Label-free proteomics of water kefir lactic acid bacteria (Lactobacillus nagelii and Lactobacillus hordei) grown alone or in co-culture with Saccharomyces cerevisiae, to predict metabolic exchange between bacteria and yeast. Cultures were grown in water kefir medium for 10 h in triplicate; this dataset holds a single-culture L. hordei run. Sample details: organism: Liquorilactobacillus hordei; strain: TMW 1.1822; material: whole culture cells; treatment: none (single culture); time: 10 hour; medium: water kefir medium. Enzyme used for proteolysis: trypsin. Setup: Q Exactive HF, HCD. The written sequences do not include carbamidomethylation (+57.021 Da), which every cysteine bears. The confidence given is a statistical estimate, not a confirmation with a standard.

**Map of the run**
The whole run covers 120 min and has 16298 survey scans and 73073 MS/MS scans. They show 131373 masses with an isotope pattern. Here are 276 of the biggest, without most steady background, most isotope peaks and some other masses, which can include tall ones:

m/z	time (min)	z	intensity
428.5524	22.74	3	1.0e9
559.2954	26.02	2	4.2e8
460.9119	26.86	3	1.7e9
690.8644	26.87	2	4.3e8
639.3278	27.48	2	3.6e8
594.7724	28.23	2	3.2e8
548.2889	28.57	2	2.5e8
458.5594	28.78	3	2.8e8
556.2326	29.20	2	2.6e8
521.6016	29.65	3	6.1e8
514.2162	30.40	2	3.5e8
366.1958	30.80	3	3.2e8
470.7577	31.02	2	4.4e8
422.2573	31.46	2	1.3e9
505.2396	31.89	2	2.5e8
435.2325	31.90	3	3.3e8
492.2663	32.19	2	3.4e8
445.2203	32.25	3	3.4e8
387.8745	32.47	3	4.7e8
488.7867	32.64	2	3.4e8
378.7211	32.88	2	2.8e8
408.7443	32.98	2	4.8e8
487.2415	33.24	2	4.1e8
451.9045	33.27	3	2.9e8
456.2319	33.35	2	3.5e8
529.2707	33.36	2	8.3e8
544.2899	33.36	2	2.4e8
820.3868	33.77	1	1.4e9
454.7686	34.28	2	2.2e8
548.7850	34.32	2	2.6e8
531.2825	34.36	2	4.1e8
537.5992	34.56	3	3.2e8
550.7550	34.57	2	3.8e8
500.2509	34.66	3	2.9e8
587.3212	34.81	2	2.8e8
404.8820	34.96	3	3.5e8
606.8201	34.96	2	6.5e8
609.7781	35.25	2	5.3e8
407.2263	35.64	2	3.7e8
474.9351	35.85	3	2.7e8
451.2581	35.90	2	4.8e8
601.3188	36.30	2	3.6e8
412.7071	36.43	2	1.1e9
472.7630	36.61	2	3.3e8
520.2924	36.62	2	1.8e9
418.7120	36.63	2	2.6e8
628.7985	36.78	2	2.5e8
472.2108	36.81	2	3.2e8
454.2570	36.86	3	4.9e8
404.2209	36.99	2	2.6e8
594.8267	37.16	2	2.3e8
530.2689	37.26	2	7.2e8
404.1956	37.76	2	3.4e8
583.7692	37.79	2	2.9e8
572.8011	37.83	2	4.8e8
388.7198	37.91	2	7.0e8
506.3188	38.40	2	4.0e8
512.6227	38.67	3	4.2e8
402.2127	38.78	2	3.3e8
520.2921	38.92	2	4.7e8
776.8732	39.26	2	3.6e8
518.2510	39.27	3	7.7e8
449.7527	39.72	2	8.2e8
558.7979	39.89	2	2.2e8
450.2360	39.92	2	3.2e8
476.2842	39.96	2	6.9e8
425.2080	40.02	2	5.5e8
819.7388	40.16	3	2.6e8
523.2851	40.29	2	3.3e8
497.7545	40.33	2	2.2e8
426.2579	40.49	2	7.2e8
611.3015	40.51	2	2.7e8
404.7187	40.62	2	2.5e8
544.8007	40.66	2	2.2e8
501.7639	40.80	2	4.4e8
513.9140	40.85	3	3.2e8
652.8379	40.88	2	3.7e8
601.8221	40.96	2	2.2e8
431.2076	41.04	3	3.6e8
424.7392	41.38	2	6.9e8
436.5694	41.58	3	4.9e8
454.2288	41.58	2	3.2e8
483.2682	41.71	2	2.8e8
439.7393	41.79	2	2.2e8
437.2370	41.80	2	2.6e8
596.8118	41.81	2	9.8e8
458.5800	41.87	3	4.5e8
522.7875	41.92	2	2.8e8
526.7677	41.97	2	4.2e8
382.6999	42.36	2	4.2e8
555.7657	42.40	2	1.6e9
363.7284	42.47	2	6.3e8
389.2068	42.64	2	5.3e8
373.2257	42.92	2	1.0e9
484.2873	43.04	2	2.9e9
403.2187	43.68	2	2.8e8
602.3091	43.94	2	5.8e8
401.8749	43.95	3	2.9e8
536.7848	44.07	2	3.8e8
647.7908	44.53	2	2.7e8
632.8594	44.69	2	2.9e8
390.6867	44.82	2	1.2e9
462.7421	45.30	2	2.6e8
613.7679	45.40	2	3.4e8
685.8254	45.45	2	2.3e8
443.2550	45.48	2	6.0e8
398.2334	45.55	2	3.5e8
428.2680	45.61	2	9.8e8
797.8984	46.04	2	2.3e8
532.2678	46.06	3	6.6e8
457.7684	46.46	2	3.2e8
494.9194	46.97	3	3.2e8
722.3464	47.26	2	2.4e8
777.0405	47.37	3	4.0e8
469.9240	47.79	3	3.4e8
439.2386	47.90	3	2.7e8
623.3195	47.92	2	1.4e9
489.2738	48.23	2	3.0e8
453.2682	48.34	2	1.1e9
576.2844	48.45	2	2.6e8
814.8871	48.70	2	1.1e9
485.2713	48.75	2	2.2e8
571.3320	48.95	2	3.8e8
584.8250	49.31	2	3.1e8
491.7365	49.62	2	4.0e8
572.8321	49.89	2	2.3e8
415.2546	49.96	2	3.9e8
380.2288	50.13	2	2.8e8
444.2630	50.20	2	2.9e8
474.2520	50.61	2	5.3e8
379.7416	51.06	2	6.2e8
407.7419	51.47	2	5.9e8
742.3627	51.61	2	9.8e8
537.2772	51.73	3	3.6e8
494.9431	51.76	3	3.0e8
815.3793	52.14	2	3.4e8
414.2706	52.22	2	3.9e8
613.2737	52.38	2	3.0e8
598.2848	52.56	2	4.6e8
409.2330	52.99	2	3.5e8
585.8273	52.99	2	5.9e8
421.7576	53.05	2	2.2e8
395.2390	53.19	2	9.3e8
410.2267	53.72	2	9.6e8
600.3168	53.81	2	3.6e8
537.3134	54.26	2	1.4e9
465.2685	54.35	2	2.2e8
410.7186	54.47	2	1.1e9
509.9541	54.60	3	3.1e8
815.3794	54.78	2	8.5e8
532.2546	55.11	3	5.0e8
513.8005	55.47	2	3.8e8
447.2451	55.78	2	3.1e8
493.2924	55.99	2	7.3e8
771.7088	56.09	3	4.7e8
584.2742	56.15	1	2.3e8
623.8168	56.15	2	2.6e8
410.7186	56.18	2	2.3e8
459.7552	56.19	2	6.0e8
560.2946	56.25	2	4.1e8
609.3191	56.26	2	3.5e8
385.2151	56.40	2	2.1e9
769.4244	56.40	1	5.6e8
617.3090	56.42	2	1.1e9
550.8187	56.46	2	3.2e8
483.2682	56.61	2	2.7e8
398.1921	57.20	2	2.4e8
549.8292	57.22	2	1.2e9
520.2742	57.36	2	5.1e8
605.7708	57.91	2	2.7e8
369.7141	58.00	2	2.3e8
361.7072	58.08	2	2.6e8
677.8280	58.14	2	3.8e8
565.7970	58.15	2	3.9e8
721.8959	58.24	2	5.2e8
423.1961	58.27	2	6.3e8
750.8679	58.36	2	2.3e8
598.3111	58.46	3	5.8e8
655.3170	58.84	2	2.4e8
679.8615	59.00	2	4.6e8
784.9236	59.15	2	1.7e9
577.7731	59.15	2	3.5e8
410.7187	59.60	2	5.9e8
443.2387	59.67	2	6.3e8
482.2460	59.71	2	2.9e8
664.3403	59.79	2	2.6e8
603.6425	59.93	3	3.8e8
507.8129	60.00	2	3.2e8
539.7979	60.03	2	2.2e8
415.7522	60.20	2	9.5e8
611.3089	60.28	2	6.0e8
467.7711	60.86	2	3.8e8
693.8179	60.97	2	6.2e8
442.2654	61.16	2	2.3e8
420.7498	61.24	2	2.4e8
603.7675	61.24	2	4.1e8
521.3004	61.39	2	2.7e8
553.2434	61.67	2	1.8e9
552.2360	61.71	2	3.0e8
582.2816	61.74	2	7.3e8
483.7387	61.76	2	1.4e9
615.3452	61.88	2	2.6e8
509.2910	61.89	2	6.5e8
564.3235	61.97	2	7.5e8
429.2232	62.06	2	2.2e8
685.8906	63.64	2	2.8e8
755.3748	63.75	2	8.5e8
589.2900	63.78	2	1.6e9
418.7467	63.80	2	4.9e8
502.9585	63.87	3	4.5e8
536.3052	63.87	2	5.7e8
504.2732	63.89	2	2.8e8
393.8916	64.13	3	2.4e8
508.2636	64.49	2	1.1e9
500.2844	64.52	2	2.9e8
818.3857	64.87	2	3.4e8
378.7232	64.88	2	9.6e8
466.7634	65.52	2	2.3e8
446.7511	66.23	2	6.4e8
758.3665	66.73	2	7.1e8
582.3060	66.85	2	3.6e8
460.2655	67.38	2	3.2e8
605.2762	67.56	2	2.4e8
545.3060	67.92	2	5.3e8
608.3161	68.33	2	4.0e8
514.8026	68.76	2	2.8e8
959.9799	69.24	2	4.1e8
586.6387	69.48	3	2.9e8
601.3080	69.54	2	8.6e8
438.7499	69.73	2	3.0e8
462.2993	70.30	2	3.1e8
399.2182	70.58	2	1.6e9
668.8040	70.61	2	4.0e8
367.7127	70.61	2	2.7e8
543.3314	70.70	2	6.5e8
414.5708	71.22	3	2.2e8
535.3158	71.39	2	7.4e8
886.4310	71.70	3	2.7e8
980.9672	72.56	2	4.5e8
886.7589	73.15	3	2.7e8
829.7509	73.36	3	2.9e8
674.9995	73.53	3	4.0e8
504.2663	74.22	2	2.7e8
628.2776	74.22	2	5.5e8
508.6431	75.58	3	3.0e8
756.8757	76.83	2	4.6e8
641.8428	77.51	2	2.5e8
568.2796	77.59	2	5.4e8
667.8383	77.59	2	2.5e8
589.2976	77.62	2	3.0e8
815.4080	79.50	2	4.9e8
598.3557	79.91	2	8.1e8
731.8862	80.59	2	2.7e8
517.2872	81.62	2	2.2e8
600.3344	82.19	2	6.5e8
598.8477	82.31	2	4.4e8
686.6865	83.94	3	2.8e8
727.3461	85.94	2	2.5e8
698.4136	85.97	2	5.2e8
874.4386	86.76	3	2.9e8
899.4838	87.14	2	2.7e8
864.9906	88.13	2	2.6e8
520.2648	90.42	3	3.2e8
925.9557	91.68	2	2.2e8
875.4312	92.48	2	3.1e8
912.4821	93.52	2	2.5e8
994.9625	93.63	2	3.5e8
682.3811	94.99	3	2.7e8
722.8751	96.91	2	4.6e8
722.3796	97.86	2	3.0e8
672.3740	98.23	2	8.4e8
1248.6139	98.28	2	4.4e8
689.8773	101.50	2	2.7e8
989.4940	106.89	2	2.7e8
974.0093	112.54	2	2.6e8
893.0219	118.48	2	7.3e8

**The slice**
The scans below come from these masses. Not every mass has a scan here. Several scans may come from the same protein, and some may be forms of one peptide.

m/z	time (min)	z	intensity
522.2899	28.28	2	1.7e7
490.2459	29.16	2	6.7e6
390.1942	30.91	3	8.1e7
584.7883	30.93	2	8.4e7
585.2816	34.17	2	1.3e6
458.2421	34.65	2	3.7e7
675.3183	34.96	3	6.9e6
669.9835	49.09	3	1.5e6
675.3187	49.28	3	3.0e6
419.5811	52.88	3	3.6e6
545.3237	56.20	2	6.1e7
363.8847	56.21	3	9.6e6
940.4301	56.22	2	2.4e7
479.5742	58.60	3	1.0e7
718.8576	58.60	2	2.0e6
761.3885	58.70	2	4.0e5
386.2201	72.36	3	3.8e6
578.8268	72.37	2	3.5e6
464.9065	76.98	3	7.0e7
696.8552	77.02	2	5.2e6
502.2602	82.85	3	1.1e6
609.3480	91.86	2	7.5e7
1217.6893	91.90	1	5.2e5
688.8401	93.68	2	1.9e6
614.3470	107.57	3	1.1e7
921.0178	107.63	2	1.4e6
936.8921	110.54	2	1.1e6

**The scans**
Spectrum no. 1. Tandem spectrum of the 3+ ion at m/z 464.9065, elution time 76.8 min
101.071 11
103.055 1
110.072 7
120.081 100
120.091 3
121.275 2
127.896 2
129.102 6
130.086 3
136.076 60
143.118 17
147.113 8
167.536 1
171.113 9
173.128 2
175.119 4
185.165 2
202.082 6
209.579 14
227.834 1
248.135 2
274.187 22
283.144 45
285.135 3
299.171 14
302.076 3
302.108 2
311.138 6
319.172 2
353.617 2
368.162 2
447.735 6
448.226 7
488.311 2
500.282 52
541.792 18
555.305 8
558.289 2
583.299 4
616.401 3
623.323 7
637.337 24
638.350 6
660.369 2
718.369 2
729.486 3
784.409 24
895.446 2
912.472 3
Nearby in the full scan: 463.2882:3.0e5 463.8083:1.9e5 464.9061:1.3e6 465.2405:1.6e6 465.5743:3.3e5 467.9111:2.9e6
Assignments: y1 = 175.119; y2 = 274.187; y4 = 500.282; y5 = 637.337; y5^2 = 319.172; y6 = 784.409; y7 = 912.472; y9^2 = 541.792; y10^2 = 623.323; b2 = 311.138; b3 = 368.162; y7-17 = 895.446; y7-18^2 = 447.735; y7-17^2 = 448.226; a2 = 283.144; internal GL-28 = 143.118; internal GL = 171.113; internal FH = 285.135; internal GLQ = 299.171; imm(Q) = 101.071; imm(H) = 110.072; imm(F) = 120.081; imm(Y) = 136.076
Proposed sequence: FYGLQFHPEVR (99%)

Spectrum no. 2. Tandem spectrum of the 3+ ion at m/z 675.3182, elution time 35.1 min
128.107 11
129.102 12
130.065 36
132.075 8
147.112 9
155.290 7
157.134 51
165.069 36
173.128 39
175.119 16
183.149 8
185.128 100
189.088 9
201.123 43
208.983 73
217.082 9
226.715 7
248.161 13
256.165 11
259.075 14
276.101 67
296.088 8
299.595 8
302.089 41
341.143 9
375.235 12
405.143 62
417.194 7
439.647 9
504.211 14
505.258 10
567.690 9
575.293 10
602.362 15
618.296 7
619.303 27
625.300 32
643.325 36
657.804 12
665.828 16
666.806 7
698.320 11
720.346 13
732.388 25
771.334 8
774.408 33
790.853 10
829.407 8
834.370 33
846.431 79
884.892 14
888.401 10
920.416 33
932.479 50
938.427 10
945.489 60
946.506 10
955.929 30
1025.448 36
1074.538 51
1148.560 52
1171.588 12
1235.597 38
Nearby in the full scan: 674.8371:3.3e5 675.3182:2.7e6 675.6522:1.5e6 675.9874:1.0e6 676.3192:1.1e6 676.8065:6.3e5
Assignments: y1 = 147.112; y6 = 720.346; y8 = 938.427; y9 = 1025.448; y11 = 1235.597; y11^2 = 618.296; y12^2 = 698.320; y14^2 = 790.853; y15^2 = 834.370; y16^2 = 884.892; y17^2 = 920.416; y18^2 = 955.929; b2 = 185.128; b3 = 256.165; y1-18 = 129.102; y10-64 = 1074.538; y11-64 = 1171.588; b8-18 = 771.334; a2 = 157.134
Proposed sequence: IAATSANCPISAM(+15.99)SNDEKK (99%)

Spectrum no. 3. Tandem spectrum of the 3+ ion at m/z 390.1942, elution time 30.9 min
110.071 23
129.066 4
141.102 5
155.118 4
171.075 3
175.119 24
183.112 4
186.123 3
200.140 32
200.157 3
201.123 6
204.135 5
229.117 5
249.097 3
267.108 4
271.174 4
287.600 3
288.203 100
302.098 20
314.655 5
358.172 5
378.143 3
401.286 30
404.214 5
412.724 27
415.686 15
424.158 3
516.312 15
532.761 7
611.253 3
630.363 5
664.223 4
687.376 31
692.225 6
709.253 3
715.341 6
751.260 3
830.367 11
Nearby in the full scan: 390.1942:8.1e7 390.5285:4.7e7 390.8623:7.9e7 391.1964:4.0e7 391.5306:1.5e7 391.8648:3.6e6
Assignments: y1 = 175.119; y2 = 288.203; y3 = 401.286; y4 = 516.312; y5 = 630.363; y6 = 687.376; y7^2 = 412.724; y2-17 = 271.174; y7-17^2 = 404.214; b7-17 = 751.260; internal DI-28 = 201.123; internal DI = 229.117; internal EH-18 = 249.097; internal EH = 267.108; internal HGND = 424.158; imm(H) = 110.071
Proposed sequence: NTEHGNDILR (99%)

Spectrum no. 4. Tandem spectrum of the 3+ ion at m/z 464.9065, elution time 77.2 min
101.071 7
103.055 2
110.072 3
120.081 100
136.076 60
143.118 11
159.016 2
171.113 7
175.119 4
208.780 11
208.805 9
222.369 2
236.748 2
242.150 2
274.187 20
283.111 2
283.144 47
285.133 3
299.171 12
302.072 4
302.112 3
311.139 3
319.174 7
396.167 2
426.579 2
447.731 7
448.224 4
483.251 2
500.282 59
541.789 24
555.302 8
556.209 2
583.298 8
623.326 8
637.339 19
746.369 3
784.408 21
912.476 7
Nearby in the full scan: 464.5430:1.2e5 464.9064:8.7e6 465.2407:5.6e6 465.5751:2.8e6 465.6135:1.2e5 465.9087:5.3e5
Same precursor as scan 1 and at about the same time. Shared peaks include scan 1's y2, y4, y5, y5^2, y6, y7, y9^2 and y10^2.
Assignments: y1 = 175.119; y2 = 274.187; y4 = 500.282; y5 = 637.339; y5^2 = 319.174; y6 = 784.408; y7 = 912.476; y9^2 = 541.789; y10^2 = 623.326; b2 = 311.139; y4-17 = 483.251; y7-18^2 = 447.731; y7-17^2 = 448.224; a2 = 283.144; internal GL-28 = 143.118; internal GL = 171.113; internal LQ = 242.150; internal FH = 285.133; internal GLQ = 299.171; imm(Q) = 101.071; imm(H) = 110.072; imm(F) = 120.081; imm(Y) = 136.076
Proposed sequence: FYGLQFHPEVR (99%)

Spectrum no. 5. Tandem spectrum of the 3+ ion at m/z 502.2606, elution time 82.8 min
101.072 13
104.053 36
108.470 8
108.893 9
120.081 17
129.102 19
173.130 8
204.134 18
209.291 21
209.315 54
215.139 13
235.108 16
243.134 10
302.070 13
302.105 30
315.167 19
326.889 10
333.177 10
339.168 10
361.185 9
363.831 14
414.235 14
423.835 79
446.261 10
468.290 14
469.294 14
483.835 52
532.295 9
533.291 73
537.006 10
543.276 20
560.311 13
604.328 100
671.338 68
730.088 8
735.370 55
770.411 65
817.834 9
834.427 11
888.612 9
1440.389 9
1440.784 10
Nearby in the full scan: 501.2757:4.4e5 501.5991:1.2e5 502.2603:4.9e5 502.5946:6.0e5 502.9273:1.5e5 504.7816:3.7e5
Assignments: y2 = 204.134; y3 = 333.177; y4 = 446.261; y5 = 533.291; y6 = 604.328; y7 = 735.370; y8 = 834.427; b3 = 315.167; b4 = 414.235; b5 = 543.276; b6 = 671.338; b7 = 770.411; y1-18 = 129.102; internal LE-28 = 215.139; internal LE = 243.134; imm(Q) = 101.072; imm(M) = 104.053
Proposed sequence: KGEVEQVMASLEGK (99%)

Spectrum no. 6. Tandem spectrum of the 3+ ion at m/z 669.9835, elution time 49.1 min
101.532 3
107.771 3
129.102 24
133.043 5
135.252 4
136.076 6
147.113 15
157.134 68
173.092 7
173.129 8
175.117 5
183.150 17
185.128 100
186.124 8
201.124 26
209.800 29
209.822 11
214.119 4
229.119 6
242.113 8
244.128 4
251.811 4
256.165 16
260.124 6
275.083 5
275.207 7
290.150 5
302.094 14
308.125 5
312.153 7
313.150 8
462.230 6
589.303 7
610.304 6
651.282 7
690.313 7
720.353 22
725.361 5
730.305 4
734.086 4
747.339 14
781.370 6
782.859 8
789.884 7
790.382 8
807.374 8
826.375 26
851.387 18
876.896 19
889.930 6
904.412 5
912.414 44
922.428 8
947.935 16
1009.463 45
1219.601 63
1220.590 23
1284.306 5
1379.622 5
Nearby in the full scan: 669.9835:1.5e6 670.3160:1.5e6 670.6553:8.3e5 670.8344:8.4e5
Relative to scan 2, this peptide measures about 16.00 Da lighter. Recurring here: scan 2's b2, b3, y1 and y6. Moved by the same mass, divided by the ion's charge: that scan's y8 to 922.428, y9 to 1009.463, y11 to 1219.601, y11^2 to 610.304, y12^2 to 690.313.
Assignments: y1 = 147.113; y2 = 275.207; y6 = 720.353; y7 = 851.387; y8 = 922.428; y9 = 1009.463; y11 = 1219.601; y11^2 = 610.304; y12 = 1379.622; y12^2 = 690.313; y13^2 = 747.339; y14^2 = 782.859; y15^2 = 826.375; y16^2 = 876.896; y17^2 = 912.414; y18^2 = 947.935; b2 = 185.128; b3 = 256.165; y1-18 = 129.102; y8-18 = 904.412; a2 = 157.134; internal AT = 173.092; internal IS-28 = 173.129; internal IS = 201.124; internal ATS-18 = 242.113; internal AAT = 244.128; internal ATS = 260.124; internal NC = 275.083; imm(C(cam)) = 133.043
Proposed sequence: IAATSANCPISAMSNDEKK (90%)

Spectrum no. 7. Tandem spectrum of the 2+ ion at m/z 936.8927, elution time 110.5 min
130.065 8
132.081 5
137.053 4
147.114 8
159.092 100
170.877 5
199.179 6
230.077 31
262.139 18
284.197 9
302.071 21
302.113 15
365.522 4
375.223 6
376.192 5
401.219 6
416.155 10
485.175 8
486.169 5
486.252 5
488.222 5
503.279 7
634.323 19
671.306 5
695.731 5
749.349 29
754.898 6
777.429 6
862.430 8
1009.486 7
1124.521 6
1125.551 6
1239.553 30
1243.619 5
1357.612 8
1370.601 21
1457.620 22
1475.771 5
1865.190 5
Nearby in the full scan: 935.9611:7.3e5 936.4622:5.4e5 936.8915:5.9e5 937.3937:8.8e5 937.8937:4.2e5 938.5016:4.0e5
Assignments: y1 = 147.114; y2 = 262.139; y3 = 375.223; y4 = 503.279; y5 = 634.323; y6 = 749.349; y7 = 862.430; y8 = 1009.486; y9 = 1124.521; y10 = 1239.553; y11 = 1370.601; y12 = 1457.620; b2 = 230.077; b3 = 416.155; y4-17 = 486.252; b4-18 = 485.175; b4-17 = 486.169; imm(W) = 159.092
Proposed sequence: DNWSMDDFIDMQIDK (99%)

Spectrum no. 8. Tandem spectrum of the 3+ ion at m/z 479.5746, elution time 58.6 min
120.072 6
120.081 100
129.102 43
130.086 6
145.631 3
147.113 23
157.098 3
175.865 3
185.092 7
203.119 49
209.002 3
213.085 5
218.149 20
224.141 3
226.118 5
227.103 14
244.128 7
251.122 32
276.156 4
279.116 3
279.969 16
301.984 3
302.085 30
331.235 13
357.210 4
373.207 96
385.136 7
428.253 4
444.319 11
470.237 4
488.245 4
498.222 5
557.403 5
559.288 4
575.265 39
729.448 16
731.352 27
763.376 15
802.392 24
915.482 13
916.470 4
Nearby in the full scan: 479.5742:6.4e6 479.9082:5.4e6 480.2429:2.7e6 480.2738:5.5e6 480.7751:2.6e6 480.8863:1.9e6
Assignments: y1 = 147.113; y2 = 276.156; y3 = 373.207; y5 = 575.265; y7 = 731.352; y8 = 802.392; y9 = 915.482; b2 = 279.116; b7 = 763.376; y1-18 = 129.102; y1-17 = 130.086; a2 = 251.122; internal GV = 157.098; internal DP-28 = 185.092; internal DP = 213.085; internal PE = 227.103; internal DK = 244.128; internal DKL = 357.210; imm(F) = 120.081
Proposed sequence: FMDKLAGVSDPEK (99%)
Likely interfering peptide: ETGDLLIAK (2+, m/z 480.27): y2 = 218.149; y3 = 331.235; y4 = 444.319; y5 = 557.403; y7 = 729.448

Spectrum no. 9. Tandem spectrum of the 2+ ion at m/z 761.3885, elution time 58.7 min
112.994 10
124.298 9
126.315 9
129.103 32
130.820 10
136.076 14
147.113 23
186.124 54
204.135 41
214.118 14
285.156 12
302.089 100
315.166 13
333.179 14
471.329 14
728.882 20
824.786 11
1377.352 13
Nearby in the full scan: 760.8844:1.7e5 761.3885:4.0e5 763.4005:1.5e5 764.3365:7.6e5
Assignments: y1 = 147.113; y2 = 204.135; y3 = 333.179; b2 = 186.124; b3 = 315.166; y1-18 = 129.103
Proposed sequence: KGEVEQVM(+15.99)ASLEGK picked at isotope +1 (85%)

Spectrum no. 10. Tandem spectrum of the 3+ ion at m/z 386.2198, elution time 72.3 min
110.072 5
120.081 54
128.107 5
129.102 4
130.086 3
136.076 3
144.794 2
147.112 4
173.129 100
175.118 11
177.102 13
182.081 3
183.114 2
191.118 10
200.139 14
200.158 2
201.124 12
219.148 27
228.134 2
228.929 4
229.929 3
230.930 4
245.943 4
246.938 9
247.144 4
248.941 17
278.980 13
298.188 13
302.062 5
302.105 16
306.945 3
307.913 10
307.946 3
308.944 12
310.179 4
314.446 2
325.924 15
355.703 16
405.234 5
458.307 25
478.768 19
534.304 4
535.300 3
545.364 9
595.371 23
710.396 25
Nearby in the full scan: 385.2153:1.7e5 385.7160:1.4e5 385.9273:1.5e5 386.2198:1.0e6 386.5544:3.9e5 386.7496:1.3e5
Assignments: y1 = 175.118; y4 = 458.307; y5 = 595.371; y5^2 = 298.188; y6 = 710.396; y6^2 = 355.703; y7^2 = 405.234; y8^2 = 478.768; b2 = 201.124; b2-18 = 183.114; a2 = 173.129; internal FV-28 = 219.148; internal FV = 247.144; imm(H) = 110.072; imm(F) = 120.081
Proposed sequence: SIFVDHGLLR (99%)

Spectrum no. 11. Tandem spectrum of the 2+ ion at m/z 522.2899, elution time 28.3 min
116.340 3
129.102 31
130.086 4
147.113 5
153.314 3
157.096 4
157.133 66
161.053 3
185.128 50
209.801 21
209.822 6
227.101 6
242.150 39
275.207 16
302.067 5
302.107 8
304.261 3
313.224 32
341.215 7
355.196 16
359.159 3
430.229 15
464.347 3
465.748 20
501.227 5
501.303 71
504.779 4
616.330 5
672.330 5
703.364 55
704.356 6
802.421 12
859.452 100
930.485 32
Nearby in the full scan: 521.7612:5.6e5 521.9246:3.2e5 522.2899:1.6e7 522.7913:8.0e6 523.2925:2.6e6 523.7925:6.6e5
Assignments: y1 = 147.113; y2 = 275.207; y4 = 501.303; y5 = 616.330; y6 = 703.364; y8 = 859.452; y8^2 = 430.229; y9 = 930.485; y9^2 = 465.748; b2 = 185.128; b3 = 242.150; b4 = 341.215; y1-18 = 129.102; y1-17 = 130.086; a2 = 157.133; a4 = 313.224; internal GV = 157.096; internal PE = 227.101; internal PEK = 355.196
Proposed sequence: LAGVSDPEKK (99%)

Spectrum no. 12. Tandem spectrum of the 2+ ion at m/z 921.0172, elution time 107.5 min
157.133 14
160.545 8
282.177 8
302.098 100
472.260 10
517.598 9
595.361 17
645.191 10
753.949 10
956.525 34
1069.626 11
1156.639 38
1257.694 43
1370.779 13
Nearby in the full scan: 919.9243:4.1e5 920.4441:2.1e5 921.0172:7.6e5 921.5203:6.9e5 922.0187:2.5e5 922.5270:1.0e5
Assignments: y5 = 595.361; y8 = 956.525; y9 = 1069.626; y10 = 1156.639; y11 = 1257.694; y12 = 1370.779; a2 = 157.133
Proposed sequence: AIGTQLTSIFVDHGLLR (90%)

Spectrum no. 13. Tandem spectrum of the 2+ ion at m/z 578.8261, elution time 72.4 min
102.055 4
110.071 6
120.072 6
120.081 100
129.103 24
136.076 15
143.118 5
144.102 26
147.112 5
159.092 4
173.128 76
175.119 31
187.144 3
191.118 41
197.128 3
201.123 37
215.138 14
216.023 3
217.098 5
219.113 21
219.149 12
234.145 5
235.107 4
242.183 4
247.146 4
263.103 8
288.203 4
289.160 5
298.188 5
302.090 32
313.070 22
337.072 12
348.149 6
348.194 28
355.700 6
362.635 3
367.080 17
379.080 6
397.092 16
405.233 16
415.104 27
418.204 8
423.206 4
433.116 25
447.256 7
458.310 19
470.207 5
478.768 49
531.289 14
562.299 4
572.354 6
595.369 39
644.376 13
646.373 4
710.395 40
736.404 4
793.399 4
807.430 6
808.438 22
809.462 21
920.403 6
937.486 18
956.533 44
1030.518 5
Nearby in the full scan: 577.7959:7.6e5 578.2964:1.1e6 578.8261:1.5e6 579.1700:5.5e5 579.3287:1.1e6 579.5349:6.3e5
The same neutral mass as scan 10, in a different charge state and at about the same time. Recurring here: scan 10's y1, y4, y5, y5^2, y6, y6^2, y7^2 and y8^2.
Assignments: y1 = 175.119; y2 = 288.203; y4 = 458.310; y5 = 595.369; y5^2 = 298.188; y6 = 710.395; y6^2 = 355.700; y7 = 809.462; y7^2 = 405.233; y8 = 956.533; y8^2 = 478.768; b2 = 201.123; b3 = 348.194; b4 = 447.256; a2 = 173.128; internal FV-28 = 219.149; internal FV = 247.146; imm(H) = 110.071; imm(F) = 120.081
Proposed sequence: SIFVDHGLLR (99%)

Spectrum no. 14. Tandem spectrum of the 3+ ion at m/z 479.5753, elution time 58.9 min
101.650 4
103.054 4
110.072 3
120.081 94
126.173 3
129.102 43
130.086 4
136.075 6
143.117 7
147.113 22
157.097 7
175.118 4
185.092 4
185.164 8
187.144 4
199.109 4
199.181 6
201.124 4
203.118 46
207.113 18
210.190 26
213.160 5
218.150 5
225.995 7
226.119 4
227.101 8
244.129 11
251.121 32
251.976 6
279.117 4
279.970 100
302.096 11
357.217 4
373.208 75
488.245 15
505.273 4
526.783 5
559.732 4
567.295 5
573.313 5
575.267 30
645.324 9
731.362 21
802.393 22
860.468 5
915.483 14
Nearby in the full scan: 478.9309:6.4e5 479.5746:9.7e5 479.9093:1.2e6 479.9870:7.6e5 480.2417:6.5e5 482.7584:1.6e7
The same precursor as scan 8 and at about the same time. The peaks in common include scan 8's b2, y1, y3, y5, y7, y8 and y9.
Assignments: y1 = 147.113; y3 = 373.208; y5 = 575.267; y7 = 731.362; y8 = 802.393; y9 = 915.483; y12^2 = 645.324; b2 = 279.117; y1-18 = 129.102; y1-17 = 130.086; a2 = 251.121; internal GV = 157.097; internal PE-28 = 199.109; internal PE = 227.101; internal DK = 244.129; internal DKL = 357.217; imm(F) = 120.081
Proposed sequence: FMDKLAGVSDPEK (99%)

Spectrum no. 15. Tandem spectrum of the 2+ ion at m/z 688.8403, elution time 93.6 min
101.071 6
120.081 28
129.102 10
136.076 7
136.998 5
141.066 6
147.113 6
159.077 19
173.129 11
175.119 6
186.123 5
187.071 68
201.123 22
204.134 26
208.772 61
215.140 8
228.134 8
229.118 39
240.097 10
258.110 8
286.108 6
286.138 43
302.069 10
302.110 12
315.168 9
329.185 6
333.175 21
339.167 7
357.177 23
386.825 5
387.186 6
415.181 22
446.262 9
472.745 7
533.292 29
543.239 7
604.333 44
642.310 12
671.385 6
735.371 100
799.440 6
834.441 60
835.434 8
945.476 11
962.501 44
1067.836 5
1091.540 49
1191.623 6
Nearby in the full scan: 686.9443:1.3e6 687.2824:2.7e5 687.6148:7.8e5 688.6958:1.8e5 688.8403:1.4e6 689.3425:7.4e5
Against scan 5, this peptide measures about 128.09 Da lighter. Recurring here: that scan's y2, y3, y4, y5, y6, y7 and y8. Moved by the same mass: that scan's b3 to 187.071 (b2 here), b4 to 286.138 (b3 here), b5 to 415.181 (b4 here), b6 to 543.239 (b5 here), b7 to 642.310 (b6 here).
Assignments: y1 = 147.113; y2 = 204.134; y3 = 333.175; y4 = 446.262; y5 = 533.292; y6 = 604.333; y7 = 735.371; y8 = 834.441; y9 = 962.501; y10 = 1091.540; b2 = 187.071; b3 = 286.138; b4 = 415.181; b5 = 543.239; b6 = 642.310; y1-18 = 129.102; y2-18 = 186.123; y3-18 = 315.168; y9-17 = 945.476; y9-18^2 = 472.745; a2 = 159.077; a4 = 387.186; internal SL-28 = 173.129; internal SL = 201.123; internal QV = 228.134; internal EV = 229.118; internal EQ-18 = 240.097; internal EQ = 258.110; internal VEQ-18 = 339.167; internal VEQ = 357.177; imm(Q) = 101.071
Proposed sequence: GEVEQVMASLEGK (99%)

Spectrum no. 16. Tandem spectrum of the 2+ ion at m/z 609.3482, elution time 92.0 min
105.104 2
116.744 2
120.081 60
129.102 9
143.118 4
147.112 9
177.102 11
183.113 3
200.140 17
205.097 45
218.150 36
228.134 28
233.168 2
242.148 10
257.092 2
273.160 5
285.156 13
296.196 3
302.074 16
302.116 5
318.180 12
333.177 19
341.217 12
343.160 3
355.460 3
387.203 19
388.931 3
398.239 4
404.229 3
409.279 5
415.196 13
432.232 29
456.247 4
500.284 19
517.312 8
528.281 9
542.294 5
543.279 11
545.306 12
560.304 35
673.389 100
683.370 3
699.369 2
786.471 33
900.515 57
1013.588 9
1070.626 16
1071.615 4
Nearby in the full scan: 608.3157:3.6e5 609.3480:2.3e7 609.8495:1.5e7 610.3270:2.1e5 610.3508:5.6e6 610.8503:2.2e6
Assignments: y1 = 147.112; y2 = 218.150; y3 = 333.177; y5 = 560.304; y6 = 673.389; y7 = 786.471; y8 = 900.515; y9 = 1013.588; y10 = 1070.626; b2 = 205.097; b3 = 318.180; b5 = 545.306; y1-18 = 129.102; y2-18 = 200.140; y5-18 = 542.294; y5-17 = 543.279; b4-17 = 415.196; b5-17 = 528.281; a2 = 177.102; a5 = 517.312; internal LN = 228.134; internal IQ = 242.148; internal GLN = 285.156; internal LNI = 341.217; internal QVD = 343.160; internal GLNI = 398.239; internal IQVD = 456.247; imm(F) = 120.081
Proposed sequence: FGLNIIQVDAK (99%)

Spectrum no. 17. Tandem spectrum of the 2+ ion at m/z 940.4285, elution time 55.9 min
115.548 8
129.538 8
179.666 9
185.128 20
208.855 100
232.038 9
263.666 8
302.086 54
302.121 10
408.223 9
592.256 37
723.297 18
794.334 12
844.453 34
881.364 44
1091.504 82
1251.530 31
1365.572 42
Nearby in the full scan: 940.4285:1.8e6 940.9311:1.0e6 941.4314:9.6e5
Compared with scan 6, this peptide measures about 128.09 Da lighter. Shared peaks include scan 6's b2. Moved by the same mass: scan 6's y6 to 592.256 (y5 here), y7 to 723.297 (y6 here), y8 to 794.334 (y7 here), y9 to 881.364 (y8 here), y11 to 1091.504 (y10 here).
Assignments: y5 = 592.256; y6 = 723.297; y7 = 794.334; y8 = 881.364; y10 = 1091.504; y11 = 1251.530; y12 = 1365.572; b2 = 185.128
Proposed sequence: IAATSANCPISAMSNDEK (90%)

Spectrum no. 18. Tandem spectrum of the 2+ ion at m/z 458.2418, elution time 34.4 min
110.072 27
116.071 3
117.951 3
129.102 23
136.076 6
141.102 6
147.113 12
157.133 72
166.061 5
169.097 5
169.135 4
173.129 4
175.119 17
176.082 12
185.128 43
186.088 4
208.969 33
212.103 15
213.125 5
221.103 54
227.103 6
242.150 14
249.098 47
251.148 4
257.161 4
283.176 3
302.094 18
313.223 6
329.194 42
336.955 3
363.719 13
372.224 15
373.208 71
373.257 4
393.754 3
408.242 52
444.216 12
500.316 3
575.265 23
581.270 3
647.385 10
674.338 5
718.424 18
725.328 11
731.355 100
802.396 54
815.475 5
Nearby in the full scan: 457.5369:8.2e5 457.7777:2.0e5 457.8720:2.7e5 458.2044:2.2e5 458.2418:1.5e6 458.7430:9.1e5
Against scan 11, the neutral mass is about 128.10 Da lighter. Shared peaks include that scan's b2, b3 and y1. Shifted by that mass: that scan's y4 to 373.208 (y3 here), y6 to 575.265 (y5 here), y8 to 731.355 (y7 here), y9 to 802.396 (y8 here).
Assignments: y1 = 147.113; y3 = 373.208; y5 = 575.265; y6 = 674.338; y7 = 731.355; y8 = 802.396; b2 = 185.128; b3 = 242.150; y1-18 = 129.102; a2 = 157.133; internal PE = 227.103
Proposed sequence: LAGVSDPEK (99%)

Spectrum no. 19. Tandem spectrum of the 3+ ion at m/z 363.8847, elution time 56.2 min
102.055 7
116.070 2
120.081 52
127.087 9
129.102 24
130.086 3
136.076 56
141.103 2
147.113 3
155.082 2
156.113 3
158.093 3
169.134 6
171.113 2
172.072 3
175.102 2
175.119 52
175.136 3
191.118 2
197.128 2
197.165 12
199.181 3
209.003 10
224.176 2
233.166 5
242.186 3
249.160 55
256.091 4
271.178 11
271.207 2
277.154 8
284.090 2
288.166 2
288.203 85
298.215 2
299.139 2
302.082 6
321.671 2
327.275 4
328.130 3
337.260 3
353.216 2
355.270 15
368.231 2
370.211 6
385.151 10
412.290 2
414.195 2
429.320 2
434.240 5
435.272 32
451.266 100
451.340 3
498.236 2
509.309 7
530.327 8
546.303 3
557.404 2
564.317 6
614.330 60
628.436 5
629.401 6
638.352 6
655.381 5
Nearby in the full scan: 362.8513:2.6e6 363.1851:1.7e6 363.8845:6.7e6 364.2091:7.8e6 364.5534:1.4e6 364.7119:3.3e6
Assignments: y1 = 175.119; y2 = 288.203; y3 = 435.272; y4 = 564.317; b2 = 242.186; b3 = 355.270; b4 = 412.290; b6 = 655.381; y1-17 = 158.093; y2-17 = 271.178; y4-18 = 546.303; b2-18 = 224.176; b3-18 = 337.260; b3-18^2 = 169.134; b5-17 = 509.309; b6-17 = 638.352; a3 = 327.275; imm(E) = 102.055; imm(F) = 120.081
Proposed sequence: KIIGNEFIR (99%)

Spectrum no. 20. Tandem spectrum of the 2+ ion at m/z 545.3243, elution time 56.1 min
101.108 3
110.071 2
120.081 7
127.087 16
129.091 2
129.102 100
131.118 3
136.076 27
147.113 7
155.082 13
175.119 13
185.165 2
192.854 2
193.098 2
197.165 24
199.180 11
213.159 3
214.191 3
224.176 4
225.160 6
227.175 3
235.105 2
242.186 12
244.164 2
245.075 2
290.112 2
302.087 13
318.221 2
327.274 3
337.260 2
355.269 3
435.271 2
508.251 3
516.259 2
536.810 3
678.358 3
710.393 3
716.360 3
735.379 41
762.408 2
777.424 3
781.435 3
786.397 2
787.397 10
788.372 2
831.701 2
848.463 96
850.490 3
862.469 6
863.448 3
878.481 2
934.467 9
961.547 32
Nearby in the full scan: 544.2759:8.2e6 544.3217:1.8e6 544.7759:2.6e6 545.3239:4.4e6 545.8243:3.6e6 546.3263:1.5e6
The same neutral mass as scan 19, at another charge and at about the same time. The peaks in common include that scan's b2, b3, y1 and y3.
Assignments: y1 = 175.119; y3 = 435.271; y5 = 678.358; y6 = 735.379; y7 = 848.463; y8 = 961.547; b2 = 242.186; b3 = 355.269; b2-18 = 224.176; b2-17 = 225.160; b3-18 = 337.260; a1 = 101.108; a2 = 214.191; a3 = 327.274; p-17^2 = 536.810; internal II-28 = 199.180; internal II = 227.175; imm(F) = 120.081
Proposed sequence: KIIGNEFIR (99%)

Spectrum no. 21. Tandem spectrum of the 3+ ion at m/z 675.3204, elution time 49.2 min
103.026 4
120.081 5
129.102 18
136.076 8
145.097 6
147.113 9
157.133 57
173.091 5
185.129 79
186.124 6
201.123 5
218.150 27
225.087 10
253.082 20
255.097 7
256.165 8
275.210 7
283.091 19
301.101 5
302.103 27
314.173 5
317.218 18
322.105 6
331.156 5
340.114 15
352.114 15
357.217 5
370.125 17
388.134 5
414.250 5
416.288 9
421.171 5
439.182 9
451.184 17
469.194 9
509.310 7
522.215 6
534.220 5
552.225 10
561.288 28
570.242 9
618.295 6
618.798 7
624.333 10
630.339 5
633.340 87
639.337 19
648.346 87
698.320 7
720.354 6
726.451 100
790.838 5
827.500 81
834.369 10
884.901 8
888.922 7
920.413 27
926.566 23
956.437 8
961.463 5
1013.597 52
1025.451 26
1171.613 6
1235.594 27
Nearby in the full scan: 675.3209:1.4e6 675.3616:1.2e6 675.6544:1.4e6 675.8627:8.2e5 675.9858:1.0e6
Same precursor as scan 2, but 14 min later. The peaks in common include that scan's y6, y9, y11, y11^2, y12^2, y15^2, y16^2 and y17^2.
Assignments: y1 = 147.113; y2 = 275.210; y6 = 720.354; y9 = 1025.451; y11 = 1235.594; y11^2 = 618.295; y12^2 = 698.320; y15^2 = 834.369; y16^2 = 884.901; y17^2 = 920.413; b2 = 185.129; b3 = 256.165; b4 = 357.217; y1-18 = 129.102; y9-64 = 961.463; a2 = 157.133; y11^2+i = 618.798
Proposed sequence: IAATSANCPISAM(+15.99)SNDEKK (99%)

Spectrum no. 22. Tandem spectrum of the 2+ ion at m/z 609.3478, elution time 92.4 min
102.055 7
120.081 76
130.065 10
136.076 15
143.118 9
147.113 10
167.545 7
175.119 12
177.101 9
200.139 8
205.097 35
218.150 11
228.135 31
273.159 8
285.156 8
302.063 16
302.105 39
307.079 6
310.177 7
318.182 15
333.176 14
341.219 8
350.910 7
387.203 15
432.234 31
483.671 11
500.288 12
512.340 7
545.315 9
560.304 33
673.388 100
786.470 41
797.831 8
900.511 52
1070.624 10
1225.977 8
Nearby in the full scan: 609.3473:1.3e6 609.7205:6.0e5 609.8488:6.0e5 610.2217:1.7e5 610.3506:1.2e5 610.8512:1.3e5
Same precursor as scan 16 and at about the same time. Recurring here: scan 16's y1, y2, y3, y5, y6, y7, y8 and y10.
Assignments: y1 = 147.113; y2 = 218.150; y3 = 333.176; y5 = 560.304; y6 = 673.388; y7 = 786.470; y8 = 900.511; y10 = 1070.624; b2 = 205.097; b3 = 318.182; b5 = 545.315; y2-18 = 200.139; a2 = 177.101; internal LN = 228.135; internal GLN = 285.156; internal LNI = 341.219; imm(F) = 120.081
Proposed sequence: FGLNIIQVDAK (99%)

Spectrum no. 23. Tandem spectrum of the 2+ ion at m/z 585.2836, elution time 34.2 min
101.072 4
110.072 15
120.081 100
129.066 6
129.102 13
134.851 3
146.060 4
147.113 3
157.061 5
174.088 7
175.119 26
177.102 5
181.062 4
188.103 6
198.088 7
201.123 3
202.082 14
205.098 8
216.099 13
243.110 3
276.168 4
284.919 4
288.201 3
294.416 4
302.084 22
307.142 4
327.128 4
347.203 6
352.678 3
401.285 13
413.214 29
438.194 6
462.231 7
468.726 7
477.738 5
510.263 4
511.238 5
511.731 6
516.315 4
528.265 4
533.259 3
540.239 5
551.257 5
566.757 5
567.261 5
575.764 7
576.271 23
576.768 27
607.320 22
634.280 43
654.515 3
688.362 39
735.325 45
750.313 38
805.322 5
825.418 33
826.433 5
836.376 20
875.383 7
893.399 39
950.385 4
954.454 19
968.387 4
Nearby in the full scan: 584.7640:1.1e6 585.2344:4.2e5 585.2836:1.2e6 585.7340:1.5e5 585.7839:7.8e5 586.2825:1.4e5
Compared with scan 3, this peptide measures about 0.99 Da heavier. Recurring here: scan 3's y1, y2, y3 and y4. Shifted by that mass, divided by the ion's charge: scan 3's y6 to 688.362, y7^2 to 413.214.
Assignments: y1 = 175.119; y2 = 288.201; y3 = 401.285; y4 = 516.315; y6 = 688.362; y7 = 825.418; y7^2 = 413.214; y8 = 954.454; y8^2 = 477.738; y9^2 = 528.265; b2 = 216.099; y8-18^2 = 468.726; b2-18 = 198.088; b3-18 = 327.128; a2 = 188.103; p-18^2 = 576.271; p-17^2 = 576.768; imm(H) = 110.072
Proposed sequence: NTEHGN(+0.98)DILR (95%)

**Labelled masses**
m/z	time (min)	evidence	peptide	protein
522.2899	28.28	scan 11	LAGVSDPEKK	guaA
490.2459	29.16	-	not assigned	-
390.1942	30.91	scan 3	NTEHGNDILR	guaA
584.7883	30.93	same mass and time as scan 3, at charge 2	NTEHGNDILR	guaA
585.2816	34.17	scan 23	NTEHGN(+0.98)DILR	guaA
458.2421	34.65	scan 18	LAGVSDPEK	guaA
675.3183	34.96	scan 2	IAATSANCPISAM(+15.99)SNDEKK	guaA
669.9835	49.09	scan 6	IAATSANCPISAMSNDEKK	guaA
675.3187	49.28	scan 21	IAATSANCPISAM(+15.99)SNDEKK	guaA
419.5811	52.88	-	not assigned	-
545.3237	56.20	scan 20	KIIGNEFIR	guaA
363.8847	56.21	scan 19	KIIGNEFIR	guaA
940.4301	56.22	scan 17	IAATSANCPISAMSNDEK	guaA
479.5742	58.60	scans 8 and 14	FMDKLAGVSDPEK	guaA
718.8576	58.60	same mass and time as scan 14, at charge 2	FMDKLAGVSDPEK	guaA
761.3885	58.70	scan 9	KGEVEQVM(+15.99)ASLEGK picked at isotope +1	guaA
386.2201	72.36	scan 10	SIFVDHGLLR	guaA
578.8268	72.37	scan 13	SIFVDHGLLR	guaA
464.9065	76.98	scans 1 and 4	FYGLQFHPEVR	guaA
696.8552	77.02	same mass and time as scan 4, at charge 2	FYGLQFHPEVR	guaA
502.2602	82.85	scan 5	KGEVEQVMASLEGK	guaA
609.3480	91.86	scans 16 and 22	FGLNIIQVDAK	guaA
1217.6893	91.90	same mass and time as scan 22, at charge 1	FGLNIIQVDAK	guaA
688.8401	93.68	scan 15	GEVEQVMASLEGK	guaA
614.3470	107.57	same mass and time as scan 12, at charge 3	AIGTQLTSIFVDHGLLR	guaA
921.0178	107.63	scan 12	AIGTQLTSIFVDHGLLR	guaA
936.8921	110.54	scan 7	DNWSMDDFIDMQIDK	guaA

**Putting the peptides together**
- Scans 1, 2, 3, 4, 5, 6, 7, 8, 9, 10, 11, 12, 13, 14, 15, 16, 17, 18, 19, 20, 21, 22 and 23: 14 peptides of GMP synthase [glutamine-hydrolyzing] (guaA, A0A3S6QRI0, Liquorilactobacillus hordei). These scans cover residues 151-190, 201-215, 245-286, 289-302 and 304-312 of its 517 residues.